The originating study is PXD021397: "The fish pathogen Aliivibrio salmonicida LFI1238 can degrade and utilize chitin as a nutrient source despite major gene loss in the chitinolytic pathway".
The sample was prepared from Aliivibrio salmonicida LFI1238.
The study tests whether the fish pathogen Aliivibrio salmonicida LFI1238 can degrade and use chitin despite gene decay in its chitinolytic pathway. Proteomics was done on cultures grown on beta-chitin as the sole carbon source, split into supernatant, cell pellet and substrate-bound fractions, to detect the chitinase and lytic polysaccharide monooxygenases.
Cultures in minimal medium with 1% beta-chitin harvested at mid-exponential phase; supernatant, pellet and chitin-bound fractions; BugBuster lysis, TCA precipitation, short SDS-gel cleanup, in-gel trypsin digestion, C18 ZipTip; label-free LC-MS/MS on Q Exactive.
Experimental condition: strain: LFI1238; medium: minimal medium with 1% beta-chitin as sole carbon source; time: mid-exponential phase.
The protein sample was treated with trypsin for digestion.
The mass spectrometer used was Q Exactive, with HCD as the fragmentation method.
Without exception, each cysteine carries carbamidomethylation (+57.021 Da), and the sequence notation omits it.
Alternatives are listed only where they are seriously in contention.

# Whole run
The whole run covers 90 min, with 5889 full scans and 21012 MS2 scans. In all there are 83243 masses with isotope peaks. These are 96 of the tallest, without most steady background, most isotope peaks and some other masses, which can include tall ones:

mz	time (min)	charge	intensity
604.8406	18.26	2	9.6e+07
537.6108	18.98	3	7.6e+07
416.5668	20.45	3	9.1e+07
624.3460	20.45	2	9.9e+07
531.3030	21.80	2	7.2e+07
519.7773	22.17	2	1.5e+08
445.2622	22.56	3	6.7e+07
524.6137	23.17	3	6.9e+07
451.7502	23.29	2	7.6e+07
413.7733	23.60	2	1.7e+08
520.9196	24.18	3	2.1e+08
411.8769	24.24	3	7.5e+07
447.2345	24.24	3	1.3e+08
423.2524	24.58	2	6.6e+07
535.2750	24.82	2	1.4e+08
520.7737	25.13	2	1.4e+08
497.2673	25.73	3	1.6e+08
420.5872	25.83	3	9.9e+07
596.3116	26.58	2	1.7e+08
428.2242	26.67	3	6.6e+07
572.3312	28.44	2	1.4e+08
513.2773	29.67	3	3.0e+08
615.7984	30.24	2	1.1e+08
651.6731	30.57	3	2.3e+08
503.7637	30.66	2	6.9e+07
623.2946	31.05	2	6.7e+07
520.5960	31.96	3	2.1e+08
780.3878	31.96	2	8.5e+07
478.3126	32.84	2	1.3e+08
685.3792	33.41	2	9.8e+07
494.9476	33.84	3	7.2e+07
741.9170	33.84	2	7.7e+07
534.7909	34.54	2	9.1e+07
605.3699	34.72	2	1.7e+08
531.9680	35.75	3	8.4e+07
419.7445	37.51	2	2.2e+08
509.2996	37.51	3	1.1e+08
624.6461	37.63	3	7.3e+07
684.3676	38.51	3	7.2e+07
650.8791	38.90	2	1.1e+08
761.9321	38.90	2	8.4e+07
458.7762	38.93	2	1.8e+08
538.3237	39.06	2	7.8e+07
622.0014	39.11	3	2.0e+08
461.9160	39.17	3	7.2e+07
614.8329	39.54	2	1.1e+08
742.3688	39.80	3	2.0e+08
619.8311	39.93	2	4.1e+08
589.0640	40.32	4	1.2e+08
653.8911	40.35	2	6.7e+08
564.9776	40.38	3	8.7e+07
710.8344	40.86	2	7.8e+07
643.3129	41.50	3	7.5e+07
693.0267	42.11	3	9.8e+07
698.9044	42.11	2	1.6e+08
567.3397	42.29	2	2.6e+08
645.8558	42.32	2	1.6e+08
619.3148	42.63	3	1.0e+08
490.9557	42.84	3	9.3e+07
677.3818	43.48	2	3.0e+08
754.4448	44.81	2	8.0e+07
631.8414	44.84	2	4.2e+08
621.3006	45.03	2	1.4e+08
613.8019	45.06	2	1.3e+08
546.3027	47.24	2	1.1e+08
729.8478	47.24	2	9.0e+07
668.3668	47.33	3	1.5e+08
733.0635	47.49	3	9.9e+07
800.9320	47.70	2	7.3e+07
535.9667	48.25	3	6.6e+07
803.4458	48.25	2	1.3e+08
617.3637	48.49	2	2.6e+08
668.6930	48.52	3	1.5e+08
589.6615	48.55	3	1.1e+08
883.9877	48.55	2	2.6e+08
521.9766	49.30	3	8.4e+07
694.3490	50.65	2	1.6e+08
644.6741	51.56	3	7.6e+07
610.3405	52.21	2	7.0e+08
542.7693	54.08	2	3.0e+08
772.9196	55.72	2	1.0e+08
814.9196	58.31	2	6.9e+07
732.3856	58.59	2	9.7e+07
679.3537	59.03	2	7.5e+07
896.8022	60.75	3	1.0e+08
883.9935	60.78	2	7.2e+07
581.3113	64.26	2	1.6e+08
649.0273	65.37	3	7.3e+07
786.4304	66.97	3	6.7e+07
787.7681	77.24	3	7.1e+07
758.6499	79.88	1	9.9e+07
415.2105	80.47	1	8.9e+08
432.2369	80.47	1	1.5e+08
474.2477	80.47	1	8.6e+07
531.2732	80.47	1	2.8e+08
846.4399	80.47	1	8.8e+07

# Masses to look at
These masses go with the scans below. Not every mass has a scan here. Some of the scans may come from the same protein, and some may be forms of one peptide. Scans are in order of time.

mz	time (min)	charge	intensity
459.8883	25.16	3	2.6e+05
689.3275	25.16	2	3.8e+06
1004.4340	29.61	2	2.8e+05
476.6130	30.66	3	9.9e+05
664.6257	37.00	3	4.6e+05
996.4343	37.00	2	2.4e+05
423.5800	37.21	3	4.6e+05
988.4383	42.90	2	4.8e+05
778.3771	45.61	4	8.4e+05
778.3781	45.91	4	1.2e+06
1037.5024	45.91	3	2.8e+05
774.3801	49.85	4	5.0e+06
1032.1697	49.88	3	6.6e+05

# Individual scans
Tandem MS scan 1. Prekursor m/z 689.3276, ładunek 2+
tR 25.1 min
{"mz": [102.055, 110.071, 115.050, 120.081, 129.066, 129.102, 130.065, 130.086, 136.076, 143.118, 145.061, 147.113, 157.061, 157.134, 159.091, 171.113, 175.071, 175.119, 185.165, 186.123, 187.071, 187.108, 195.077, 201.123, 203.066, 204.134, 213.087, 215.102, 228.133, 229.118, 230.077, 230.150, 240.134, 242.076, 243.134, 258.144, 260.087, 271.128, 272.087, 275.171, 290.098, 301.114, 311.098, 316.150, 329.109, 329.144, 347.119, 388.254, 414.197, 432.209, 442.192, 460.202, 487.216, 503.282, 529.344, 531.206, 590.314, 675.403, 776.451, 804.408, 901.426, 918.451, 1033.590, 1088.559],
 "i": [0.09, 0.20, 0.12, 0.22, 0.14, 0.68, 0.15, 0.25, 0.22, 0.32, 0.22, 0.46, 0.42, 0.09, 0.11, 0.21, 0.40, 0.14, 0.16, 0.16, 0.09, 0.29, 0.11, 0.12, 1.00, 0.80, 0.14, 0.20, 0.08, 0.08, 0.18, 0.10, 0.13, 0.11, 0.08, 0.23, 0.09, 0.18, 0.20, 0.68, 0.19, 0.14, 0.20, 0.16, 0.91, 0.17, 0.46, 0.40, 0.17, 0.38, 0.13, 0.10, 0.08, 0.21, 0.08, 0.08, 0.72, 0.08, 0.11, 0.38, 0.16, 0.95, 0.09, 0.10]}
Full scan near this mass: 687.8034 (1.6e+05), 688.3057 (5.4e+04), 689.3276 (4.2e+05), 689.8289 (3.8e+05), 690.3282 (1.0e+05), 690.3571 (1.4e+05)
Assignments:
* 147.113 = y1+ +K
* 204.134 = y2+ +G
* 275.171 = y3+ +A
* 388.254 = y4+ +L
* 503.282 = y5+ +D
* 590.314 = y6+ +S
* 804.408 = y8+ +DV
* 918.451 = y9+ +N
* 1088.559 = y11+ +GI
* 203.066 = b2+ +SD
* 290.098 = b3+ +S
* 347.119 = b4+ +G
* 460.202 = b5+ +I
* 129.102 = y1-H2O+
* 130.086 = y1-NH3+
* 186.123 = y2-H2O+
* 187.108 = y2-NH3+
* 258.144 = y3-NH3+
* 901.426 = y9-NH3+
* 272.087 = b3-H2O+
* 329.109 = b4-H2O+
* 442.192 = b5-H2O+
* 175.071 = a2+
* 432.209 = a5+
* 129.066 = internal AG
* 143.118 = internal GI-CO
* 145.061 = internal SG
* 171.113 = internal GI
* 201.123 = internal DL-CO
* 215.102 = internal DV
* 228.133 = internal IN
* 229.118 = internal DL
* 230.077 = internal ND
* 242.076 = internal DSG-H2O
* 260.087 = internal DSG
* 316.150 = internal SDL
* 329.144 = internal NDV
Match: SDSGINDVSDLAGK
Chance of being right: 99%
Protein: Exported protein (VSAL_I0356, B6EL36)

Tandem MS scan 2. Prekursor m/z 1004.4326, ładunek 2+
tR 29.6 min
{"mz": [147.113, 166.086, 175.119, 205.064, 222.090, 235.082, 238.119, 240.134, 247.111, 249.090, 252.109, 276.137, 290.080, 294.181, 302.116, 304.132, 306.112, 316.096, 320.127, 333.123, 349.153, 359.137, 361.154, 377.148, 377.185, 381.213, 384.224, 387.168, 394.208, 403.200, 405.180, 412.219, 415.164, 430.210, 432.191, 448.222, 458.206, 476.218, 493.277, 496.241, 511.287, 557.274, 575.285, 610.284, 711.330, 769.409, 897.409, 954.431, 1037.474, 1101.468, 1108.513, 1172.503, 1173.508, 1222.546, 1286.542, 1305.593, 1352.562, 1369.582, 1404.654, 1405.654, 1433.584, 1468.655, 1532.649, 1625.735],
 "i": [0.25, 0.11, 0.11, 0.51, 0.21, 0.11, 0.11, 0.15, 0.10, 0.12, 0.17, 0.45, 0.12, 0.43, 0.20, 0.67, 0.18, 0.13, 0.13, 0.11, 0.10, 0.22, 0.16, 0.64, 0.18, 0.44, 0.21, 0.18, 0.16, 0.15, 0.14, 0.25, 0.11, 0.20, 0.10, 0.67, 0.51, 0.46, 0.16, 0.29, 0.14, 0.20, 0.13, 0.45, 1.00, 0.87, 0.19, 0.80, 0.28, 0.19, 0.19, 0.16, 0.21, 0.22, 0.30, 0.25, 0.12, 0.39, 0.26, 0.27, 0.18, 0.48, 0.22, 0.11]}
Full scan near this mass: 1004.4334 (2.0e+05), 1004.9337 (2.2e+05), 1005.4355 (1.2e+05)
Assignments:
* 147.113 = y1+ +K
* 294.181 = y2+ +F
* 381.213 = y3+ +S
* 496.241 = y4+ +D
* 610.284 = y5+ +N
* 711.330 = y6+ +T
* 897.409 = y7+ +W
* 954.431 = y8+ +G
* 1433.584 = y12+
* 1532.649 = y13+ +V
* 320.127 = b3+ +ATM(ox)
* 377.148 = b4+ +G
* 476.218 = b5+ +V
* 575.285 = b6+ +V
* 302.116 = b3-H2O+
* 359.137 = b4-H2O+
* 412.219 = b5-CH4SO+
* 458.206 = b5-H2O+
* 511.287 = b6-CH4SO+
* 557.274 = b6-H2O+
* 349.153 = a4+
* 448.222 = a5+
* 304.132 = internal M(ox)GV
* 306.112 = internal TM(ox)G
* 403.200 = internal M(ox)GVV
* 405.180 = internal TM(ox)GV
Match: ATM(ox)GVVMNAM(diox)GWTNDSFK
Chance of being right: 60%
Lower-ranked matches: ATM(ox)GVVM(diox)NAMGWTNDSFK (prob. 30%)
Positional isomers that this scan does not fully resolve.
Protein: Exported protein (VSAL_I0356, B6EL36)

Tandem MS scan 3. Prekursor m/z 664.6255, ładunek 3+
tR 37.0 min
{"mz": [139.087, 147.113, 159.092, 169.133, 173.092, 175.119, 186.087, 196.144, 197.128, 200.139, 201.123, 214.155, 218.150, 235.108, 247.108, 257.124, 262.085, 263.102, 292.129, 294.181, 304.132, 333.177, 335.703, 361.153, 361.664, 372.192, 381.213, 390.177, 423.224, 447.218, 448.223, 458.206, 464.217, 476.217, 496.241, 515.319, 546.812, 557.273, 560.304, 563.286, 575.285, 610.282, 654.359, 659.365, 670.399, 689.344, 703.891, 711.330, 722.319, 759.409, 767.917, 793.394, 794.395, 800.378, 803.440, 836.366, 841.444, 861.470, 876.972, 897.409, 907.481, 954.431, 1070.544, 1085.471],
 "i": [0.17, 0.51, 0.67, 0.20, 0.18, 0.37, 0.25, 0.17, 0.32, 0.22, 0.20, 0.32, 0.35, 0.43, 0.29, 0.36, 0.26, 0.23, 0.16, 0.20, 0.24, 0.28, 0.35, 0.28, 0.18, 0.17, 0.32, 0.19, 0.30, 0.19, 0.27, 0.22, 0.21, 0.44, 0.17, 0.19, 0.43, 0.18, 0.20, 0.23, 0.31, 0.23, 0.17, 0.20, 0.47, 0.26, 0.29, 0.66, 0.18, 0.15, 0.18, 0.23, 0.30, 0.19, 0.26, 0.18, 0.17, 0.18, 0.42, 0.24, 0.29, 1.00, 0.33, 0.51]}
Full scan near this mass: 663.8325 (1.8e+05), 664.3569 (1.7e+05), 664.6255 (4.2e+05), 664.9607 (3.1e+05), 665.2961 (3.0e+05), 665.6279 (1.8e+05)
Assignments:
* 147.113 = y1+ +K
* 294.181 = y2+ +F
* 381.213 = y3+ +S
* 496.241 = y4+ +D
* 610.282 = y5+ +N
* 711.330 = y6+ +T
* 897.409 = y7+ +W
* 954.431 = y8+ +G
* 1085.471 = y9+ +M
* 173.092 = b2+ +AT
* 476.217 = b5+ +M(ox)GV
* 575.285 = b6+ +V
* 722.319 = b7+ +M(ox)
* 836.366 = b8+ +N
* 458.206 = b5-H2O+
* 557.273 = b6-H2O+
* 292.129 = a3+
* 448.223 = a5+
* 304.132 = internal M(ox)GV
* 361.153 = internal VM(ox)N
* 159.092 = immonium W
Match: ATM(ox)GVVM(ox)NAMGWTNDSFK
Chance of being right: 99%
Protein: Exported protein (VSAL_I0356, B6EL36)

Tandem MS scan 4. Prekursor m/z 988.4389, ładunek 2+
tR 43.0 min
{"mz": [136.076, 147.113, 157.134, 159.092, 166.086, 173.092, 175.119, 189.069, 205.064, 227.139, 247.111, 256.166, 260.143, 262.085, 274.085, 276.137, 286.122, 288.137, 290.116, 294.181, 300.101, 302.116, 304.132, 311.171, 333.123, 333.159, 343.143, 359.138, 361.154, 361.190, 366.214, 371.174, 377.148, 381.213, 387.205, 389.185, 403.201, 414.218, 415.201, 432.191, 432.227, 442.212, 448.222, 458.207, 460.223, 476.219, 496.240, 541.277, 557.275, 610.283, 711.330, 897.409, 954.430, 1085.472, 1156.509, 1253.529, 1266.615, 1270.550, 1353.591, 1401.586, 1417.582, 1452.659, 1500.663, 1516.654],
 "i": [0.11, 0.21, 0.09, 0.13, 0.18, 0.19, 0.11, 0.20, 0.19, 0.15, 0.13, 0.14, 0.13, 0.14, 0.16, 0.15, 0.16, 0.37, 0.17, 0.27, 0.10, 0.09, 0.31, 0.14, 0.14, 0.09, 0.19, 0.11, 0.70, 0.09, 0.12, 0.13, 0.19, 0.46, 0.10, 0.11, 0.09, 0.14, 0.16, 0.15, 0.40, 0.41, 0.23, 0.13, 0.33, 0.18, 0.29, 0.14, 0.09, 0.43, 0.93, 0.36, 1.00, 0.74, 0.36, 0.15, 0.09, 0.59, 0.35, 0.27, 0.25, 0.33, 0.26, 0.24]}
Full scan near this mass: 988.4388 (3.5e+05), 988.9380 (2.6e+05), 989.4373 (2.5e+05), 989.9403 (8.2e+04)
Against scan 3, the neutral mass is about 15.99 Da lighter. Recurring here: that scan's y2+, y3+, y4+, y5+, y6+, y7+, y8+ and y9+. Shifted by that mass: scan 3's b5+ to 460.223.
Assignments:
* 147.113 = y1+ +K
* 294.181 = y2+ +F
* 381.213 = y3+ +S
* 496.240 = y4+ +D
* 610.283 = y5+ +N
* 711.330 = y6+ +T
* 897.409 = y7+ +W
* 954.430 = y8+ +G
* 1085.472 = y9+ +M
* 1156.509 = y10+ +A
* 1270.550 = y11+ +N
* 1417.582 = y12+ +M(ox)
* 1516.654 = y13+ +V
* 173.092 = b2+ +AT
* 304.132 = b3+ +M
* 361.154 = b4+ +G
* 460.223 = b5+ +V
* 1253.529 = y11-NH3+
* 1353.591 = y12-CH4SO+
* 1452.659 = y13-CH4SO+
* 286.122 = b3-H2O+
* 343.143 = b4-H2O+
* 442.212 = b5-H2O+
* 541.277 = b6-H2O+
* 276.137 = a3+
* 333.159 = a4+
* 432.227 = a5+
* 189.069 = internal MG
* 247.111 = internal VM(ox)
* 256.166 = internal GVV
* 262.085 = internal M(ox)N
* 288.137 = internal MGV
* 290.116 = internal TMG
* 333.123 = internal M(ox)NA
* 387.205 = internal MGVV
* 389.185 = internal TMGV
* 403.201 = internal GVVM(ox)
* 432.191 = internal VM(ox)NA
* 159.092 = immonium W
Match: ATMGVVM(ox)NAMGWTNDSFK
Chance of being right: 90%
Lower-ranked matches: ATM(ox)GVVMNAMGWTNDSFK (prob. 5%)
Positional isomers that this scan does not fully resolve.
Protein: Exported protein (VSAL_I0356, B6EL36)

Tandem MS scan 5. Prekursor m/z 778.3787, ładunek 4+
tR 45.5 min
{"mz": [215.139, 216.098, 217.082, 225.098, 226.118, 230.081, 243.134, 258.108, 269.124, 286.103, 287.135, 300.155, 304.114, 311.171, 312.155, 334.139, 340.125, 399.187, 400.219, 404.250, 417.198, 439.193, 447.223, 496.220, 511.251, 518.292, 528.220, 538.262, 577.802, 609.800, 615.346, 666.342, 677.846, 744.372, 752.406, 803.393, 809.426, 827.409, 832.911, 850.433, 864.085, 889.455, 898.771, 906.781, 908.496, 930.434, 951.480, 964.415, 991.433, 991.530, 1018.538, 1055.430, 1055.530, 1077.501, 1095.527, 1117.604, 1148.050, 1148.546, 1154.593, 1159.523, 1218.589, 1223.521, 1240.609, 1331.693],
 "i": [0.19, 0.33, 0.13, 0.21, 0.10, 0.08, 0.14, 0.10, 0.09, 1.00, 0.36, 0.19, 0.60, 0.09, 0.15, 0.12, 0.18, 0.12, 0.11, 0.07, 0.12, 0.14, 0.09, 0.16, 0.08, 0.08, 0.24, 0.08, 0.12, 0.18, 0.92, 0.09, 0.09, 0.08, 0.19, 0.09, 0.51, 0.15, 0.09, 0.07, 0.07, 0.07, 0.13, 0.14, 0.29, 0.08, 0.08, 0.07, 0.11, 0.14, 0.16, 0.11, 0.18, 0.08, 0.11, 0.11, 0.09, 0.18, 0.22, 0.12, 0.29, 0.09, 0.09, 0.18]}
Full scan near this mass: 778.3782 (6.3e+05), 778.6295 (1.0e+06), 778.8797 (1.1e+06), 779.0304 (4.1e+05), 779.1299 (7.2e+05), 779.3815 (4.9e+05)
Assignments:
* 404.250 = y4+
* 518.292 = y5+ +N
* 615.346 = y6+ +P
* 752.406 = y7+ +H
* 809.426 = y8+ +G
* 908.496 = y9+ +V
* 1055.530 = y10+ +M(ox)
* 1218.589 = y11+ +Y
* 609.800 = y11++
* 666.342 = y12++ +I
* 832.911 = y15++ +DAF
* 889.455 = y16++ +I
* 1148.050 = y20++
* 803.393 = y21+++ +L
* 898.771 = y24+++ +SQA
* 304.114 = b3+ +SSE
* 417.198 = b4+ +L
* 991.530 = y10-CH4SO+
* 1154.593 = y11-CH4SO+
* 577.802 = y11-CH4SO++
* 286.103 = b3-H2O+
* 399.187 = b4-H2O+
* 215.139 = internal EL-CO
* 216.098 = internal SQ
* 217.082 = internal SE
* 243.134 = internal EL
* 269.124 = internal PNG
* 287.135 = internal SQA
* 300.155 = internal IDA
* 334.139 = internal DAF
* 400.219 = internal LSQA
* 447.223 = internal IDAF
* 1148.546 = y20++ M+1
Match: SSELSQALCDNKIDAFIYM(ox)VGHPNGSIK
Chance of being right: 99%
Protein: Exported protein (VSAL_I0356, B6EL36)

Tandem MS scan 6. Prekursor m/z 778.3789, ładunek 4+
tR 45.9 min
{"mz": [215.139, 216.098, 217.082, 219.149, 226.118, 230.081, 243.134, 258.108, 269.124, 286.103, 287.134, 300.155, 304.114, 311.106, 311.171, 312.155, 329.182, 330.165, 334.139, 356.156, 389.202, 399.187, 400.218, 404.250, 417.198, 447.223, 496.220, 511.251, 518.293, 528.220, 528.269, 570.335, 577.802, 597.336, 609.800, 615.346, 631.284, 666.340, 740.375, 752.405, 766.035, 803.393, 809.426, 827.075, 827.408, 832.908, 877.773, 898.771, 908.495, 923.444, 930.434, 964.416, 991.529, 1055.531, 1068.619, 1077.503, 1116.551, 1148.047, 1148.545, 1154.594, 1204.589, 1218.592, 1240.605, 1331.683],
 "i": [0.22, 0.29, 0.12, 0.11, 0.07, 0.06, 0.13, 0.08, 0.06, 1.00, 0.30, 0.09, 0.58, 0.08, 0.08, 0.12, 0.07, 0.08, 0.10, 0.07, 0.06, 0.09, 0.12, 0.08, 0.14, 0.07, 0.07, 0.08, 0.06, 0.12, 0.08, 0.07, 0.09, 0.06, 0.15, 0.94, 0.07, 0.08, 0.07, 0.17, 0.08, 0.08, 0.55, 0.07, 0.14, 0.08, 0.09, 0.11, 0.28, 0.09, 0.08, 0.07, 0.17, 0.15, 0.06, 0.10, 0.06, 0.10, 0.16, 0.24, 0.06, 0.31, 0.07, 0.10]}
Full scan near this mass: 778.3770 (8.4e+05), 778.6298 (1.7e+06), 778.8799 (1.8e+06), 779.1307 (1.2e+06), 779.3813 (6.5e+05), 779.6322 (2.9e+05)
Same precursor as scan 5 and at about the same time. Recurring here: that scan's y10+, y11+, y11++, y12++, y15++, y20++, y21+++ and y24+++.
Assignments:
* 404.250 = y4+
* 518.293 = y5+ +N
* 615.346 = y6+ +P
* 752.405 = y7+ +H
* 809.426 = y8+ +G
* 908.495 = y9+ +V
* 1055.531 = y10+ +M(ox)
* 528.269 = y10++
* 1218.592 = y11+ +Y
* 609.800 = y11++
* 1331.683 = y12+ +I
* 666.340 = y12++
* 832.908 = y15++ +DAF
* 1148.047 = y20++
* 1204.589 = y21++ +L
* 803.393 = y21+++
* 827.075 = y22+++ +A
* 898.771 = y24+++ +SQ
* 304.114 = b3+ +SSE
* 417.198 = b4+ +L
* 597.336 = y6-H2O+
* 991.529 = y10-CH4SO+
* 1154.594 = y11-CH4SO+
* 577.802 = y11-CH4SO++
* 286.103 = b3-H2O+
* 399.187 = b4-H2O+
* 389.202 = a4+
* 215.139 = internal EL-CO
* 216.098 = internal SQ
* 217.082 = internal SE
* 243.134 = internal EL
* 269.124 = internal PNG
* 287.134 = internal SQA
* 300.155 = internal IDA
* 311.106 = internal YM(ox)
* 311.171 = internal LSQ-H2O
* 312.155 = internal SEL-H2O
* 329.182 = internal LSQ
* 330.165 = internal SEL
* 334.139 = internal DAF
* 356.156 = internal PNGS
* 400.218 = internal LSQA
* 447.223 = internal IDAF
* 827.408 = y22+++ M+1
* 1148.545 = y20++ M+1
Match: SSELSQALCDNKIDAFIYM(ox)VGHPNGSIK
Chance of being right: 99%
Protein: Exported protein (VSAL_I0356, B6EL36)

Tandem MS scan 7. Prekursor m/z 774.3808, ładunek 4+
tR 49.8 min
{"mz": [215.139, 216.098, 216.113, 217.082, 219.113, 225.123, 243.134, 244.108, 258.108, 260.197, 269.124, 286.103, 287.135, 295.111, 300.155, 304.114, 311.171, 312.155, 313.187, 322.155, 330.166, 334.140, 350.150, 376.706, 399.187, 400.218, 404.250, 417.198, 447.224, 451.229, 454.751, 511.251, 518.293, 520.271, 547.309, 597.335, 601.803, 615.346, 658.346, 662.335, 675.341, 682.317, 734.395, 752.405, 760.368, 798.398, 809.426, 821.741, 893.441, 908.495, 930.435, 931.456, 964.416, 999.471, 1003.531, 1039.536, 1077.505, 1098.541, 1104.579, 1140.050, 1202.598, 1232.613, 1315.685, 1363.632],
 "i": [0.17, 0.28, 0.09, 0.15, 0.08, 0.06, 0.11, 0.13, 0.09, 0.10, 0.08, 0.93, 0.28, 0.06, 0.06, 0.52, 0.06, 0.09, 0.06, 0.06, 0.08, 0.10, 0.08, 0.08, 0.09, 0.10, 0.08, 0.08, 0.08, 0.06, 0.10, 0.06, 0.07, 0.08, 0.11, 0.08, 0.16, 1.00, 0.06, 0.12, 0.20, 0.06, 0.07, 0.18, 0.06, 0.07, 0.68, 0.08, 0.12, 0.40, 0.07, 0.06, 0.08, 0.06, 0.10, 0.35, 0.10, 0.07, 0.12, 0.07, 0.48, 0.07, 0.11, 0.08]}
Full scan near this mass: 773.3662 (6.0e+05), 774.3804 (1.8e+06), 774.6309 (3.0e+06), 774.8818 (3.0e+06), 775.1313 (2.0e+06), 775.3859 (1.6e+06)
Against scan 5, this peptide measures about 15.99 Da lighter. The peaks in common include scan 5's b3+, b4+, y4+, y5+, y6+, y7+, y8+ and y9+. Moved by the same mass, divided by the ion's charge: scan 5's y10+ to 1039.536, y11+ to 1202.598, y11++ to 601.803, y12++ to 658.346, y20++ to 1140.050.
Assignments:
* 260.197 = y2+ +IK
* 404.250 = y4+ +GS
* 518.293 = y5+ +N
* 615.346 = y6+ +P
* 752.405 = y7+ +H
* 376.706 = y7++
* 809.426 = y8+ +G
* 908.495 = y9+ +V
* 454.751 = y9++
* 1039.536 = y10+ +M
* 520.271 = y10++
* 1202.598 = y11+ +Y
* 601.803 = y11++
* 1315.685 = y12+ +I
* 658.346 = y12++
* 1140.050 = y20++
* 760.368 = y20+++
* 821.741 = y22+++ +AL
* 893.441 = y24+++ +SQ
* 304.114 = b3+ +SSE
* 417.198 = b4+ +L
* 597.335 = y6-H2O+
* 734.395 = y7-H2O+
* 286.103 = b3-H2O+
* 399.187 = b4-H2O+
* 798.398 = b8-H2O+
* 215.139 = internal EL-CO
* 216.098 = internal SQ
* 217.082 = internal SE
* 219.113 = internal AF
* 225.123 = internal EL-H2O
* 243.134 = internal EL
* 269.124 = internal PNG
* 287.135 = internal SQA
* 295.111 = internal YM
* 300.155 = internal IDA
* 312.155 = internal SEL-H2O
* 313.187 = internal QAL
* 330.166 = internal SEL
* 334.140 = internal DAF
* 400.218 = internal LSQA
* 447.224 = internal IDAF
Match: SSELSQALCDNKIDAFIYMVGHPNGSIK
Chance of being right: 99%
Protein: Exported protein (VSAL_I0356, B6EL36)
Another precursor seems to contribute: GWNFESKEQITDLLDGTELK (3+), giving b2+ 244.108, y5+ 547.309, y6+ 662.335, y9+ 1003.531, y10+ 1104.579

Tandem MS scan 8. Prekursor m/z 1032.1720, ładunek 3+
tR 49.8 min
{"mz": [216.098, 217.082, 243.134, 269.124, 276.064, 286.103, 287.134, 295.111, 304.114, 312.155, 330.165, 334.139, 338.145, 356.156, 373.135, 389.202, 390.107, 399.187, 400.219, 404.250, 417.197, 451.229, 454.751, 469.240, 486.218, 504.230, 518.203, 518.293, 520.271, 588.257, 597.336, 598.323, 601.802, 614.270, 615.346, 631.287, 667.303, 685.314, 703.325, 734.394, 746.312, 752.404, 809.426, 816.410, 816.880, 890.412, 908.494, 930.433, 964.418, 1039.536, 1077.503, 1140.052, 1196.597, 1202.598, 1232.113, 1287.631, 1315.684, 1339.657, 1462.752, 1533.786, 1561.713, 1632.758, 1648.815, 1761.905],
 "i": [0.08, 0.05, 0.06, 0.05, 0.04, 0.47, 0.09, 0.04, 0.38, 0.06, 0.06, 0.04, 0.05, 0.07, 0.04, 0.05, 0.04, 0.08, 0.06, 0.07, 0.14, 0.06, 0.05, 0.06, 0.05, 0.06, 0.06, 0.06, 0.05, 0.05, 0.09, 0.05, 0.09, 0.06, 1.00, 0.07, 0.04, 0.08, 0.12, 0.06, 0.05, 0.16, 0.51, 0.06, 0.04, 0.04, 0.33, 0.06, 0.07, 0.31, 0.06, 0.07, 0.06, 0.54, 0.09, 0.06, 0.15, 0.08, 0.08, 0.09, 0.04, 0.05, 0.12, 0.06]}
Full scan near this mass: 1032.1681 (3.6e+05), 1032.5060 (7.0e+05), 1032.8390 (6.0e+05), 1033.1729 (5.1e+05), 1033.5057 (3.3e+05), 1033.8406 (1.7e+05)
The same neutral mass as scan 7, at another charge and at about the same time. The peaks in common include that scan's y9+, y9++, y10+, y10++, y11+, y11++, y12+ and y20++.
Assignments:
* 404.250 = y4+
* 518.293 = y5+ +N
* 615.346 = y6+ +P
* 752.404 = y7+ +H
* 809.426 = y8+ +G
* 908.494 = y9+ +V
* 454.751 = y9++
* 1039.536 = y10+ +M
* 520.271 = y10++
* 1202.598 = y11+ +Y
* 601.802 = y11++
* 1315.684 = y12+ +I
* 1462.752 = y13+ +F
* 1533.786 = y14+ +A
* 1648.815 = y15+ +D
* 1761.905 = y16+ +I
* 1140.052 = y20++
* 1196.597 = y21++ +L
* 1232.113 = y22++ +A
* 1339.657 = y24++ +SQ
* 304.114 = b3+ +SSE
* 417.197 = b4+ +L
* 504.230 = b5+ +S
* 703.325 = b7+ +QA
* 816.410 = b8+ +L
* 667.303 = b12++
* 1561.713 = b14+ +ID
* 1632.758 = b15+ +A
* 816.880 = b15++
* 890.412 = b16++ +F
* 597.336 = y6-H2O+
* 598.323 = y6-NH3+
* 734.394 = y7-H2O+
* 1287.631 = y23-NH3++
* 286.103 = b3-H2O+
* 399.187 = b4-H2O+
* 486.218 = b5-H2O+
* 685.314 = b7-H2O+
* 389.202 = a4+
* 216.098 = internal SQ
* 217.082 = internal SE
* 243.134 = internal EL
* 269.124 = internal PNG
* 276.064 = internal CD
* 287.134 = internal SQA
* 295.111 = internal YM
* 312.155 = internal SEL-H2O
* 330.165 = internal SEL
* 334.139 = internal DAF
* 356.156 = internal PNGS
* 390.107 = internal CDN
* 400.219 = internal LSQA
* 469.240 = internal PNGSI
* 518.203 = internal CDNK
Match: SSELSQALCDNKIDAFIYMVGHPNGSIK
Chance of being right: 99%
Protein: Exported protein (VSAL_I0356, B6EL36)

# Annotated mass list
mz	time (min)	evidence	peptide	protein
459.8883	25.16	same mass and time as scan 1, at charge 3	SDSGINDVSDLAGK	Exported protein (B6EL36)
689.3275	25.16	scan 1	SDSGINDVSDLAGK	Exported protein (B6EL36)
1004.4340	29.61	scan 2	ATM(ox)GVVMNAM(diox)GWTNDSFK (site uncertain)	Exported protein (B6EL36)
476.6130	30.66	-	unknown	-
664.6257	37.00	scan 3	ATM(ox)GVVM(ox)NAMGWTNDSFK	Exported protein (B6EL36)
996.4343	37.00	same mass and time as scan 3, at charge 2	ATM(ox)GVVM(ox)NAMGWTNDSFK	Exported protein (B6EL36)
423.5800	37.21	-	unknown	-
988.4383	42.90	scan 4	ATMGVVM(ox)NAMGWTNDSFK (site uncertain)	Exported protein (B6EL36)
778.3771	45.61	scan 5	SSELSQALCDNKIDAFIYM(ox)VGHPNGSIK	Exported protein (B6EL36)
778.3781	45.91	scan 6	SSELSQALCDNKIDAFIYM(ox)VGHPNGSIK	Exported protein (B6EL36)
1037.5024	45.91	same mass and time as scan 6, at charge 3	SSELSQALCDNKIDAFIYM(ox)VGHPNGSIK	Exported protein (B6EL36)
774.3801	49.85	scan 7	SSELSQALCDNKIDAFIYMVGHPNGSIK	Exported protein (B6EL36)
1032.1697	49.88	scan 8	SSELSQALCDNKIDAFIYMVGHPNGSIK	Exported protein (B6EL36)

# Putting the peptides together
- Scans 1, 2, 3, 4, 5, 6, 7 and 8: 3 peptides of Exported protein (VSAL_I0356, B6EL36). These scans cover residues 129-142, 155-172 and 179-206 of its 324 residues.